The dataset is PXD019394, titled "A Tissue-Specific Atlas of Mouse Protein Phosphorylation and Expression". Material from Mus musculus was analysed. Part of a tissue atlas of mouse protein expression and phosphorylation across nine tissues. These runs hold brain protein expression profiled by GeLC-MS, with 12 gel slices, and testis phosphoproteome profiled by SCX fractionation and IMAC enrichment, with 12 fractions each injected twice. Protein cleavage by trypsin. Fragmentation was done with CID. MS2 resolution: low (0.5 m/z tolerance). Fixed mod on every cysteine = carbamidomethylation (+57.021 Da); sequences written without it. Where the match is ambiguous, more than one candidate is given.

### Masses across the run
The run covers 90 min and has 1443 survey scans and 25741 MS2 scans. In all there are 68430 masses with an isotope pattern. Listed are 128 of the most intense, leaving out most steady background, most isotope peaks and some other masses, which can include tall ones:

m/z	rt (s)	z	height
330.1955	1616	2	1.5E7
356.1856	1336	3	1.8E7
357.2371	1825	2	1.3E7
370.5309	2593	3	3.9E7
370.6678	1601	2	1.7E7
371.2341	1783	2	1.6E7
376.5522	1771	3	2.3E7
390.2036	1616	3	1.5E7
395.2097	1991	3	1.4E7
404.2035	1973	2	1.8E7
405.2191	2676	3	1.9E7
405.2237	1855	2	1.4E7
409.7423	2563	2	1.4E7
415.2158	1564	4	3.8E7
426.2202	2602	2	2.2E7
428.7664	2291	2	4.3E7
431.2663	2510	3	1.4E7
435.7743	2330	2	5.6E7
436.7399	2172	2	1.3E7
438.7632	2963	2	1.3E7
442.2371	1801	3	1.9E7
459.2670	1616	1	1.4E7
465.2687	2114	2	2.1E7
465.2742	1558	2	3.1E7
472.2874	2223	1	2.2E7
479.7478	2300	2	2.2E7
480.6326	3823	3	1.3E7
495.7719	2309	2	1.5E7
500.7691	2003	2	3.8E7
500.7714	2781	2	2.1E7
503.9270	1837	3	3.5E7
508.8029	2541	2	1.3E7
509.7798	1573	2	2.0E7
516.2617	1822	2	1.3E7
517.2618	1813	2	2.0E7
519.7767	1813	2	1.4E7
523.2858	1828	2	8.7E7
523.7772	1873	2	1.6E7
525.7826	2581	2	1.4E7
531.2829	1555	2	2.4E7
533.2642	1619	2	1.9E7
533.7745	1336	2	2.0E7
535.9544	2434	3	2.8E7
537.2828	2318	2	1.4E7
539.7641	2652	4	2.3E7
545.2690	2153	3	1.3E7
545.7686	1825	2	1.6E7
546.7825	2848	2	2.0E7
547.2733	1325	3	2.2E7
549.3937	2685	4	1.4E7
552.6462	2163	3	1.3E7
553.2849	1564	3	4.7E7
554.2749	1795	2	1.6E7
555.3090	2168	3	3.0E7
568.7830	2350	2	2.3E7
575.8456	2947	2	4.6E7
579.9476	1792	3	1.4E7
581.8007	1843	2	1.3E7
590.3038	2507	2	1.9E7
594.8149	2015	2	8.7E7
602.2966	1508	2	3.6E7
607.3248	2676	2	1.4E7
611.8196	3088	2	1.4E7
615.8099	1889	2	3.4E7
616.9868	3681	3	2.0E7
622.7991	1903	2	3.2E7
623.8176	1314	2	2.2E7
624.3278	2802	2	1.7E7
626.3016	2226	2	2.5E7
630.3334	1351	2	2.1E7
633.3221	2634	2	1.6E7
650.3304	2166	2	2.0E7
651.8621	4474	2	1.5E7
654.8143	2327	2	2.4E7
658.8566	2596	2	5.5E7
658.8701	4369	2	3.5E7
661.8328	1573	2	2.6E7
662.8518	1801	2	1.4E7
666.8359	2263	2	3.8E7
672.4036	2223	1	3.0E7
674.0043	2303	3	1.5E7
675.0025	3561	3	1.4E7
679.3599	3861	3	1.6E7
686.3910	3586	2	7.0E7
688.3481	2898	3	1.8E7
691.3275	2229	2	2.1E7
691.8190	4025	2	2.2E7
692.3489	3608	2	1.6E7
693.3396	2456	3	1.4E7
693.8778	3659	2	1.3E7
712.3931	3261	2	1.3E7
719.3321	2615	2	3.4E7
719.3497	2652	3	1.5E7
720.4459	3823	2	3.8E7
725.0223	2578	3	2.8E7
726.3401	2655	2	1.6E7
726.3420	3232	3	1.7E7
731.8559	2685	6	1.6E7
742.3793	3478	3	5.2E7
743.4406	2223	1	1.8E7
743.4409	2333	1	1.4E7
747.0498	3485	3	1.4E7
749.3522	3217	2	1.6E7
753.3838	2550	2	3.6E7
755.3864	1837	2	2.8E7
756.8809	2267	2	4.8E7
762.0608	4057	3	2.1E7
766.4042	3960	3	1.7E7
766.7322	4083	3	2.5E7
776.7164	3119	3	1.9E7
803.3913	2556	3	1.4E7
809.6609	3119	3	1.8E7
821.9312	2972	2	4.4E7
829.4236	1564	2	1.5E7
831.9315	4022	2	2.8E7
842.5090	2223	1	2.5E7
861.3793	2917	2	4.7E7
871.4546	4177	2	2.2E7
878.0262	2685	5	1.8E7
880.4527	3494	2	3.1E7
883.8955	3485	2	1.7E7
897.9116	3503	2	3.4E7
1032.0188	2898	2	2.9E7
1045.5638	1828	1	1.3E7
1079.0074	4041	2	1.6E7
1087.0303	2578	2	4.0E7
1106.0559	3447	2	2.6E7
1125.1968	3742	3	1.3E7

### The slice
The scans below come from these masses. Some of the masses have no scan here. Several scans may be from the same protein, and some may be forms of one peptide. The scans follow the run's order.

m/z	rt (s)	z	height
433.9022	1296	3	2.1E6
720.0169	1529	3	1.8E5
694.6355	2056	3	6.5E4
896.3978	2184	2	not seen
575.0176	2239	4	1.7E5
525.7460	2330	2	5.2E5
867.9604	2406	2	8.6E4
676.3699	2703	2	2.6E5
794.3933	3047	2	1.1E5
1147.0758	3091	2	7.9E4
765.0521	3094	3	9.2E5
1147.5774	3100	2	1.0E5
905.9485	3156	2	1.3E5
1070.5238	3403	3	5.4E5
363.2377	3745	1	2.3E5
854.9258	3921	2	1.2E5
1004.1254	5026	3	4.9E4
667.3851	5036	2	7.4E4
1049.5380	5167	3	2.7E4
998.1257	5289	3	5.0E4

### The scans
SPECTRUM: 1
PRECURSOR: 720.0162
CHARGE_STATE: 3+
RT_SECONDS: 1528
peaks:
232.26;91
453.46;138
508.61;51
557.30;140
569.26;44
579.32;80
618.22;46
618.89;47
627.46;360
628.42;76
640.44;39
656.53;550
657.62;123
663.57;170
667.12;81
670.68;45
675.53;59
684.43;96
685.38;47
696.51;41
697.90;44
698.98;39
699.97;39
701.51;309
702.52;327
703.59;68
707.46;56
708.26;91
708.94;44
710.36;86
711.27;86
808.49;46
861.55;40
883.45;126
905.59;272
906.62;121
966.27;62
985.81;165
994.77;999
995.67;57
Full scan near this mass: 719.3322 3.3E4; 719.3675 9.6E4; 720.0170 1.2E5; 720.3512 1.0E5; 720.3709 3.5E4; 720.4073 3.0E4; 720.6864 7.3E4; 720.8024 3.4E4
Matched peaks: 707.46 is y7, 808.49 is y8, 905.59 is y9, 966.27 is y19(2+), 994.77 is y20(2+), 663.57 is y20(3+), 696.51 is y21(3+), 569.26 is b7, 627.46 is b13(2+), 453.46 is y9(2+) or b10-H2O(2+), 985.81 is y20-H2O(2+) or y20-NH3(2+)
Best match: AVGGGARPQESDQPTSQ[Deamidated]GSVTK - 80%

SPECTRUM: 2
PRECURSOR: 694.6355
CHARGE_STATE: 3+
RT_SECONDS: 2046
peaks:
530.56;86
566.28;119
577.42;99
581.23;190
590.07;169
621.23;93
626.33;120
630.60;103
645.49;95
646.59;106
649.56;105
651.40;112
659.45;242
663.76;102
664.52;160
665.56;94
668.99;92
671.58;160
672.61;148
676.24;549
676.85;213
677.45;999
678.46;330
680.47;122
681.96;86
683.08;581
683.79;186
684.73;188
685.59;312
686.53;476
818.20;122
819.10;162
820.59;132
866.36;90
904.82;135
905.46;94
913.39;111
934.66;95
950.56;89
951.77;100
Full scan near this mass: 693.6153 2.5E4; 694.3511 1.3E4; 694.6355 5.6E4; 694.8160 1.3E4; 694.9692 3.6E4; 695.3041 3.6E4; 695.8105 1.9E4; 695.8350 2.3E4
Matched peaks: 577.42 is y5, 590.07 is y10(2+), 819.10 is y14(2+)
Best match: ASVSTNQDTDENDQELGMK - 90%

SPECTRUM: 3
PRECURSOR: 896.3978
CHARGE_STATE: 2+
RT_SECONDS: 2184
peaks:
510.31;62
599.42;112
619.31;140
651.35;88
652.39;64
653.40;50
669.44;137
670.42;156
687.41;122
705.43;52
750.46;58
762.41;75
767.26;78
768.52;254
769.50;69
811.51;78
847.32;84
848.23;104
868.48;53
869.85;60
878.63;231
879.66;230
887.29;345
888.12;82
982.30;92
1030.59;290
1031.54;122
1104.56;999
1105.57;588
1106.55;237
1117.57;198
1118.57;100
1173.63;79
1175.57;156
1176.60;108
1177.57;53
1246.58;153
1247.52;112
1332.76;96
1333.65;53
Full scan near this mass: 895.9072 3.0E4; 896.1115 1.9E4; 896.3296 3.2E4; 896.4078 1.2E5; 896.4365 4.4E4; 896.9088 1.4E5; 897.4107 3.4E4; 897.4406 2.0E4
Matched peaks: 619.31 is y5, 1030.59 is y9, 1117.57 is y10, 1332.76 is y12, 767.26 is y14(2+), 762.41 is b7, 1173.63 is b11, 887.29 is p-H2O(2+), 1031.54 is y9 iso1, 1118.57 is y10 iso1, 1333.65 is y12 iso1
Best match: MQAESQSPTNVDLEDK - 90%

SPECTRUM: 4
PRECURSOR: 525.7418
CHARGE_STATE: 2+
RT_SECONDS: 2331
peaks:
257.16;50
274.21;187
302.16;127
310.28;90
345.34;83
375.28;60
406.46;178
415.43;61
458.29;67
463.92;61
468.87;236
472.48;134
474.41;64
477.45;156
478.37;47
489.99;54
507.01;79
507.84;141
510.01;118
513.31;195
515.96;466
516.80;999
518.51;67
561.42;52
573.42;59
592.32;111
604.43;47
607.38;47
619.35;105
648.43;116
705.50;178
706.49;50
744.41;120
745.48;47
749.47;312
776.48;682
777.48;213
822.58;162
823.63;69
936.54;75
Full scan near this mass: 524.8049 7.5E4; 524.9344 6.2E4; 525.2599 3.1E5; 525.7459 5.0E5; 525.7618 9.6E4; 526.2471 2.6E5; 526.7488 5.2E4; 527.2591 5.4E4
Matched peaks: 474.41 is y4, 561.42 is y5, 648.43 is y6, 749.47 is y7, 302.16 is b2, 274.21 is a2, 516.80 is p-H2O(2+)
Best match: DWTSSVEAR - 55%

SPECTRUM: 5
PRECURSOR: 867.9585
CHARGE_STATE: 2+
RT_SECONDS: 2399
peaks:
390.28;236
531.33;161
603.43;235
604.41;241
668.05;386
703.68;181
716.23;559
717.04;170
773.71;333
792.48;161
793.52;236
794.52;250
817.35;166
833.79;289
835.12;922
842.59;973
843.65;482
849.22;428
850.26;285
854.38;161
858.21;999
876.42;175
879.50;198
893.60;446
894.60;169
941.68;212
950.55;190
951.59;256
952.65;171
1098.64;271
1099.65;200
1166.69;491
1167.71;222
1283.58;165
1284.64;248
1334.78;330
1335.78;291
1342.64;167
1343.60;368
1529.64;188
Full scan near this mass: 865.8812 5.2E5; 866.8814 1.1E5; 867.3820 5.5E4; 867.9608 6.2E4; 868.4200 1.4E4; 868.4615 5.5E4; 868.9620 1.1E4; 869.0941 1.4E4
Matched peaks: 531.33 is y5, 842.59 is y8, 941.68 is y9, 1166.69 is y12, 1334.78 is y14, 668.05 is y14(2+), 703.68 is y15(2+), 794.52 is b9, 893.60 is b10, 843.65 is y8 iso1, 894.60 is b10 iso1, 1167.71 is y12 iso1, 1335.78 is y14 iso1
Best match: SNQAPAPGAVPITPSTAR - 90%

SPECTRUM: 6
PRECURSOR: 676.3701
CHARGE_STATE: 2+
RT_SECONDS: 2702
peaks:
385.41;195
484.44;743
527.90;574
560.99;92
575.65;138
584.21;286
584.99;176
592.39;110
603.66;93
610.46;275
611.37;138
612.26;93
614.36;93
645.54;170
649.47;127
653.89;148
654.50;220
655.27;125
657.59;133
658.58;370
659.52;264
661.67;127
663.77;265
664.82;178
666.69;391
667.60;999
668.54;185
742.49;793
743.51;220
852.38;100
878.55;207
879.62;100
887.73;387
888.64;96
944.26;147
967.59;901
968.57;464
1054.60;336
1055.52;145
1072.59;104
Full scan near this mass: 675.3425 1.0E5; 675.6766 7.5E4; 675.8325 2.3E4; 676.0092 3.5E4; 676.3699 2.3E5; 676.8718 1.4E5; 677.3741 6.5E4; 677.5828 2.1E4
Matched peaks: 645.54 is y6, 742.49 is y7, 967.59 is y9, 484.44 is y9(2+), 1054.60 is y10, 527.90 is y10(2+), 385.41 is b4, 610.46 is b6, 878.55 is b9, 592.39 is b6-H2O, 667.60 is p-H2O(2+), 611.37 is b6 iso1, 743.51 is y7 iso1, 879.62 is b9 iso1, 968.57 is y9 iso1, 1055.52 is y10 iso1
Best match: ALLSPQPGNALDR - 99%

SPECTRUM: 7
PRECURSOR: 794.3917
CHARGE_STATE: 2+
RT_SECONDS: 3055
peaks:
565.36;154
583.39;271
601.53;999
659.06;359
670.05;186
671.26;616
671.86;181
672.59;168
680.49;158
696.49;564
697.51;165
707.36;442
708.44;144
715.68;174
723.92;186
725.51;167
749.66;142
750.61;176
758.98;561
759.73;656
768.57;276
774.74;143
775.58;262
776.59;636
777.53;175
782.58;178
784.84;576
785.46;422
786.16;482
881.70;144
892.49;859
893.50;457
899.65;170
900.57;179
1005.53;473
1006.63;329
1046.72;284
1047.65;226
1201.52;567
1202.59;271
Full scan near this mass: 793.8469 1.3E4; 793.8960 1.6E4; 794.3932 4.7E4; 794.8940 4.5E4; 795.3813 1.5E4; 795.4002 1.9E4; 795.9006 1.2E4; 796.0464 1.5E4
Matched peaks: 707.36 is y6, 892.49 is y8, 1005.53 is y9, 1201.52 is y11, 601.53 is y11(2+), 659.06 is y12(2+), 715.68 is y13(2+), 758.98 is y14(2+), 583.39 is b6, 696.49 is b7, 565.36 is b6-H2O, 725.51 is a8, 785.46 is p-H2O(2+), 697.51 is b7 iso1, 708.44 is y6 iso1, 893.50 is y8 iso1, 1006.63 is y9 iso1, 1202.59 is y11 iso1
Best match: ASLDPVLGQAQDSMR - 99%

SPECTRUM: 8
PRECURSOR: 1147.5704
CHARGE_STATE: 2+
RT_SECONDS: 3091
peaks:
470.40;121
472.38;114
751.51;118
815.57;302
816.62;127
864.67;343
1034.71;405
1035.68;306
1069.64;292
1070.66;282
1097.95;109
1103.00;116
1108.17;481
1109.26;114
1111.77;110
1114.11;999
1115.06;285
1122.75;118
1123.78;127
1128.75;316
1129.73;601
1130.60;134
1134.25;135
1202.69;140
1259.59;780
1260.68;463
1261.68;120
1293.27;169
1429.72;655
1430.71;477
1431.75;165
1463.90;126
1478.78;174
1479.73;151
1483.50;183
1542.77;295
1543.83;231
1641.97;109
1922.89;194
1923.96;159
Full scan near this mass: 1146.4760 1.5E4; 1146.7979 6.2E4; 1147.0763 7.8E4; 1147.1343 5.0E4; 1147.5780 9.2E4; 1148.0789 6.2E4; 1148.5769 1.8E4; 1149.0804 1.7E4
Matched peaks: 470.40 is y4, 815.57 is y7, 1202.69 is y11, 1259.59 is y12, 1429.72 is y14, 1542.77 is y15, 1641.97 is y16, 751.51 is b7, 864.67 is b8, 1034.71 is b10, 1478.78 is b15, 1922.89 is b19, 1069.64 is y21-H2O(2+), 816.62 is y7 iso1, 1035.68 is b10 iso1, 1260.68 is y12 iso1, 1430.71 is y14 iso1, 1479.73 is b15 iso1, 1543.83 is y15 iso1, 1923.96 is b19 iso1
Best match: HSLGQEVIGIGGSQDESEVPVR isolated at M+1 - 90%

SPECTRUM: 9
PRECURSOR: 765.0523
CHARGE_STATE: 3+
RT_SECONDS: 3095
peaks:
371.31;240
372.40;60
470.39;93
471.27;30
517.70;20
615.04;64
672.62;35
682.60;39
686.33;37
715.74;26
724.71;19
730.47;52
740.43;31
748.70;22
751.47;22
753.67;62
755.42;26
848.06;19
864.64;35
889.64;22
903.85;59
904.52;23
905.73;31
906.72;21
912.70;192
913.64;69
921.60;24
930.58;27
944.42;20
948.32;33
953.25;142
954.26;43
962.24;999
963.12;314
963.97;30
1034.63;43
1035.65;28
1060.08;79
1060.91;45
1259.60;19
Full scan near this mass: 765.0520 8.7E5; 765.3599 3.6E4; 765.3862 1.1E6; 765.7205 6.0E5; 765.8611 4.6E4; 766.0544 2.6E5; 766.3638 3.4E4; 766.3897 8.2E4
Matched peaks: 371.31 is y3, 470.39 is y4, 930.58 is y8, 1259.60 is y12, 751.47 is b7, 864.64 is b8, 921.60 is b9, 1034.63 is b10, 682.60 is b14(2+), 912.70 is b18(2+), 962.24 is b19(2+), 1060.08 is b21(2+), 904.52 is b9-NH3, 953.25 is b19-H2O(2+), 372.40 is y3 iso1, 471.27 is y4 iso1, 1035.65 is b10 iso1
Best match: HSLGQEVIGIGGSQDESEVPVR - 90%

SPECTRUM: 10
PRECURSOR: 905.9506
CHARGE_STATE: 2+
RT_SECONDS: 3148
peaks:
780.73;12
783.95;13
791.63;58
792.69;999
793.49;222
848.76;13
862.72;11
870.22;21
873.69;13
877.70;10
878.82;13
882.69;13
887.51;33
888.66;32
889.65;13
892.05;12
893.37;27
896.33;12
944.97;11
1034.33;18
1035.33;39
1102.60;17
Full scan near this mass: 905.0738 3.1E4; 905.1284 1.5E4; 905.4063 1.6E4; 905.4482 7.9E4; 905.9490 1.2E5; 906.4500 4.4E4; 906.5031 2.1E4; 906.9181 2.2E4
Matched peaks: no ion series assigned
Best match: unidentified

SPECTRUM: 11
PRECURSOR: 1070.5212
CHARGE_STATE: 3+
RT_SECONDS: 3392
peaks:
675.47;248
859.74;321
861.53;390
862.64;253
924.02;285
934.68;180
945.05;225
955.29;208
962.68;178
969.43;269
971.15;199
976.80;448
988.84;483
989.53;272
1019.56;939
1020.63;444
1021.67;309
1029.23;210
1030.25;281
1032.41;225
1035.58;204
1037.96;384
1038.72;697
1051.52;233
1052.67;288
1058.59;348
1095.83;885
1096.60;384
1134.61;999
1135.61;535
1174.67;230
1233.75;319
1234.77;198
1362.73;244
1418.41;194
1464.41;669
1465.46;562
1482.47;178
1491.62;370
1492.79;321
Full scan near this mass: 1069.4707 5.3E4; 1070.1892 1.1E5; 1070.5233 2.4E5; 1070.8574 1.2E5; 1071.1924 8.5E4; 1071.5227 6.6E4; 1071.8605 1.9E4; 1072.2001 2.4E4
Matched peaks: 675.47 is y7, 861.53 is y8, 962.68 is y9, 1019.56 is y10, 1134.61 is y11, 1233.75 is y12, 1362.73 is y13, 1491.62 is y14, 1032.41 is y20(2+), 1464.41 is y28(2+), 976.80 is y28(3+), 934.68 is b9, 924.02 is b18(2+), 988.84 is b19(2+), 1037.96 is b20(2+), 1095.83 is b21(2+), 1174.67 is b23(2+), 1418.41 is b27(2+), 1482.47 is b29(2+), 1029.23 is b20-H2O(2+), 859.74 is b17(2+) or y16(2+), 862.64 is y8 iso1, 1020.63 is y10 iso1, 1135.61 is y11 iso1, 1234.77 is y12 iso1, 1492.79 is y14 iso1
Best match: APLPSSRPQPDGEASQVEEVDGTWSLTGAAR isolated at M+1 - 85%

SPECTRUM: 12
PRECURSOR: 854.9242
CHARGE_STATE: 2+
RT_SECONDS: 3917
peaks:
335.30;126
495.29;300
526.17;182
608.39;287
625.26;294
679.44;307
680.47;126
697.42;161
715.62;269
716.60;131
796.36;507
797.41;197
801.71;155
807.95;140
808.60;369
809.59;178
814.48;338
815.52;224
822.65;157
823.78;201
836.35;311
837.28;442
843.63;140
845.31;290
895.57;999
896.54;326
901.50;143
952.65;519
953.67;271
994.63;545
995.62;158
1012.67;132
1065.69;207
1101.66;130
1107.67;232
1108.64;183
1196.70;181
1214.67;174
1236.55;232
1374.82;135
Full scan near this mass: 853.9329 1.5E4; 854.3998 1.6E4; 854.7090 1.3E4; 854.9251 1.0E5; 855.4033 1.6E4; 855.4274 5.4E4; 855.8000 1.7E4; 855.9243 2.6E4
Matched peaks: 335.30 is y3, 495.29 is y4, 608.39 is y5, 679.44 is y6, 808.60 is y7, 895.57 is y8, 994.63 is y9, 1107.67 is y10, 814.48 is b9, 901.50 is b10, 1101.66 is b12, 1214.67 is b13, 1374.82 is b14, 697.42 is b8-H2O, 1012.67 is b11-H2O, 1196.70 is b13-H2O, 680.47 is y6 iso1, 809.59 is y7 iso1, 815.52 is b9 iso1, 896.54 is y8 iso1, 995.62 is y9 iso1, 1108.64 is y10 iso1
Best match: GSAGSLELVSEALCSTK - 99%

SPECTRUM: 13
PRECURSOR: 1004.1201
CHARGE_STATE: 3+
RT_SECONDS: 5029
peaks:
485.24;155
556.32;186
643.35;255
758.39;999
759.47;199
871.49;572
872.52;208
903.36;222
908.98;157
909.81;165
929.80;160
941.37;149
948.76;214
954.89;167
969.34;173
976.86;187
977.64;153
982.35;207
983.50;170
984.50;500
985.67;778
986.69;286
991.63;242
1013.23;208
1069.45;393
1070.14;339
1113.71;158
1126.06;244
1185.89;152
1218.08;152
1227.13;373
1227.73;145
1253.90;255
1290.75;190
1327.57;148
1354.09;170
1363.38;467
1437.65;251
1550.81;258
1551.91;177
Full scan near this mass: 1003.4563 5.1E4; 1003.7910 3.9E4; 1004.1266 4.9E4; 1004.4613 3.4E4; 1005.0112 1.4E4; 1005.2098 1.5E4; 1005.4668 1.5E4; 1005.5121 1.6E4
Matched peaks: 485.24 is y3, 556.32 is y4, 643.35 is y5, 758.39 is y6, 871.49 is y7, 984.50 is y8, 1113.71 is y9, 903.36 is y15(2+), 976.86 is y16(2+), 1363.38 is y23(2+), 941.37 is b9, 1290.75 is b12, 1437.65 is b13, 1550.81 is b14, 948.76 is b17(2+), 1013.23 is b18(2+), 1069.45 is b19(2+), 1126.06 is b20(2+), 1227.13 is b22(2+), 1218.08 is b22-H2O(2+), 1253.90 is b23-H2O(2+), 759.47 is y6 iso1, 872.52 is y7 iso1, 1551.91 is b14 iso1
Best match: GLLPSCPSEDFSFIEDTEILDSAM[Oxidation]YR isolated at M+2 - 99%

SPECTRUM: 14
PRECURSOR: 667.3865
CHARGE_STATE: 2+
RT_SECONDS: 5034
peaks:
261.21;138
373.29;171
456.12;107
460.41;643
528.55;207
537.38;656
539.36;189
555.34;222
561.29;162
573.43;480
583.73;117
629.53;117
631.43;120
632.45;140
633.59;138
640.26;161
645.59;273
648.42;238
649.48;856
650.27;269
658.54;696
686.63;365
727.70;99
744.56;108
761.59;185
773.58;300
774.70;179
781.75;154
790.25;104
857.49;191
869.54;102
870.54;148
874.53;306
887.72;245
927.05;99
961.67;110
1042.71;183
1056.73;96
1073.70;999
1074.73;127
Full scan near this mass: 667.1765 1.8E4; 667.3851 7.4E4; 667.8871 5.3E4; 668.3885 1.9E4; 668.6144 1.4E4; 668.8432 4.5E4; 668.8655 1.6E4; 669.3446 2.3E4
Matched peaks: 373.29 is y3, 460.41 is y4, 573.43 is y5, 686.63 is y6, 773.58 is y7, 887.72 is y8, 1073.70 is y9, 537.38 is y9(2+), 261.21 is b2, 561.29 is b4, 648.42 is b5, 761.59 is b6, 874.53 is b7, 961.67 is b8, 870.54 is y8-NH3, 528.55 is y9-H2O(2+), 631.43 is b5-NH3, 744.56 is b6-NH3, 857.49 is b7-NH3, 1042.71 is b9-H2O, 658.54 is p-H2O(2+), 774.70 is y7 iso1, 1074.73 is y9 iso1
Best match: FLWNSLLSVVR - 99%

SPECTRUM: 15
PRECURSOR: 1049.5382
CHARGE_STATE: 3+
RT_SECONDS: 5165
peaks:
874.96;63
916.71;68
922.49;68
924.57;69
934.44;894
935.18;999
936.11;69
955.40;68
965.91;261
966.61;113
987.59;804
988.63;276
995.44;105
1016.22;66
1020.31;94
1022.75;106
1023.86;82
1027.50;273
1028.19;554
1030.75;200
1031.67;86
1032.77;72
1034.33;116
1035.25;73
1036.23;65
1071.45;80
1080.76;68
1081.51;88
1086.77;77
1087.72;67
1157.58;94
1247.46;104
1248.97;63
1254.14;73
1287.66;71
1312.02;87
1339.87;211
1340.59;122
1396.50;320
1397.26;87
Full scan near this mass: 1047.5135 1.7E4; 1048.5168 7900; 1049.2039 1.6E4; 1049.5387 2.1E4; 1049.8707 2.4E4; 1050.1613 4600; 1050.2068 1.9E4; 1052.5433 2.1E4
Matched peaks: 987.59 is y9, 1086.77 is y10, 1157.58 is y11, 1247.46 is y22(2+), 1339.87 is y24(2+), 1396.50 is y25(2+), 995.44 is b18(2+), 1030.75 is b19(2+), 1027.50 is b10-NH3, 988.63 is y9 iso1, 1087.72 is y10 iso1
Best match: LAGILGQMMECVSLDKLEAVPSEEALVSR isolated at M+1 - 75%; alternatively LAGILGQ[Deamidated]MMECVSLDKLEAVPSEEALVSR - 10%
Either deamidation, or the instrument picked a heavier isotope.

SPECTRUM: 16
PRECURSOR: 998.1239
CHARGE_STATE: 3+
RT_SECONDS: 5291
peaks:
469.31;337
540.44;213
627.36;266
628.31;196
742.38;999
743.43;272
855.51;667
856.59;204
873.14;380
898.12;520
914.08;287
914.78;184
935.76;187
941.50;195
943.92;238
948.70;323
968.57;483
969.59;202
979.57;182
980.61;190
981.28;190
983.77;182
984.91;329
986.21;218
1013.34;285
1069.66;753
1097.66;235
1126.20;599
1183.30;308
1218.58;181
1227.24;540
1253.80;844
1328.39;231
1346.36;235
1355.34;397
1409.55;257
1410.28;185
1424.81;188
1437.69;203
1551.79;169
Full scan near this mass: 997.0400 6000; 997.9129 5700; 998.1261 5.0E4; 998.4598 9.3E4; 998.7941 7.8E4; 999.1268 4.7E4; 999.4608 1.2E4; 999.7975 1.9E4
Matched peaks: 469.31 is y3, 540.44 is y4, 627.36 is y5, 742.38 is y6, 855.51 is y7, 968.57 is y8, 1097.66 is y9, 1183.30 is y20(2+), 1355.34 is y23(2+), 941.50 is b9, 1437.69 is b13, 898.12 is b16(2+), 948.70 is b17(2+), 1013.34 is b18(2+), 1069.66 is b19(2+), 1126.20 is b20(2+), 1227.24 is b22(2+), 1328.39 is b24(2+), 1409.55 is b25(2+), 1424.81 is y12-H2O, 1346.36 is y23-H2O(2+), 1253.80 is b23-H2O(2+), 743.43 is y6 iso1, 856.59 is y7 iso1, 969.59 is y8 iso1
Best match: GLLPSCPSEDFSFIEDTEILDSAMYR - 90%

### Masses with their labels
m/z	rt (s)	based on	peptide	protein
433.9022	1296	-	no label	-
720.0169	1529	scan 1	AVGGGARPQESDQPTSQ[Deamidated]GSVTK (uncertain)	Abca7, if the peptide is right
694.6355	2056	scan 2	ASVSTNQDTDENDQELGMK	Tnks1bp1
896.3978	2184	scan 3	MQAESQSPTNVDLEDK	Tnks1bp1
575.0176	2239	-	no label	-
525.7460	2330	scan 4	DWTSSVEAR (uncertain)	Tnks1bp1, if the peptide is right
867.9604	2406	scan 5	SNQAPAPGAVPITPSTAR	Abca7
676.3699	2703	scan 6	ALLSPQPGNALDR	Abca7
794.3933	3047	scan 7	ASLDPVLGQAQDSMR	Abca7
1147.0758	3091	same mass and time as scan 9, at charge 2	HSLGQEVIGIGGSQDESEVPVR	Tnks1bp1
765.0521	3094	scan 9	HSLGQEVIGIGGSQDESEVPVR	Tnks1bp1
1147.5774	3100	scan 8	HSLGQEVIGIGGSQDESEVPVR isolated at M+1	Tnks1bp1
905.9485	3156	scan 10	no label	-
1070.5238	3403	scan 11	APLPSSRPQPDGEASQVEEVDGTWSLTGAAR isolated at M+1	Tnks1bp1
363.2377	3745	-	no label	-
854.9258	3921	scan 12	GSAGSLELVSEALCSTK	Abca7
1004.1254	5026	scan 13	GLLPSCPSEDFSFIEDTEILDSAM[Oxidation]YR isolated at M+2	Tnks1bp1
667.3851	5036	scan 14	FLWNSLLSVVR	Abca7
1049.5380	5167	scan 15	LAGILGQMMECVSLDKLEAVPSEEALVSR isolated at M+1 (uncertain)	Abca7
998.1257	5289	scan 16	GLLPSCPSEDFSFIEDTEILDSAMYR	Tnks1bp1

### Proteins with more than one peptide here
- Scans 2, 3, 8, 9, 11, 13 and 16: 5 peptides of 182 kDa tankyrase-1-binding protein (Tnks1bp1, P58871). These scans cover residues 795-816, 886-904, 1057-1072, 1492-1522 and 1538-1563 of its 1720 residues. Scan 4 may belong here too.
- Scans 5, 6, 7, 12, 14 and 15: 6 peptides of ATP-binding cassette sub-family A member 7 (Abca7, Q91V24). These scans cover residues 164-178, 209-225, 393-421, 1078-1095, 1455-1467 and 1977-1987 of its 2159 residues. Scan 1 may belong here too.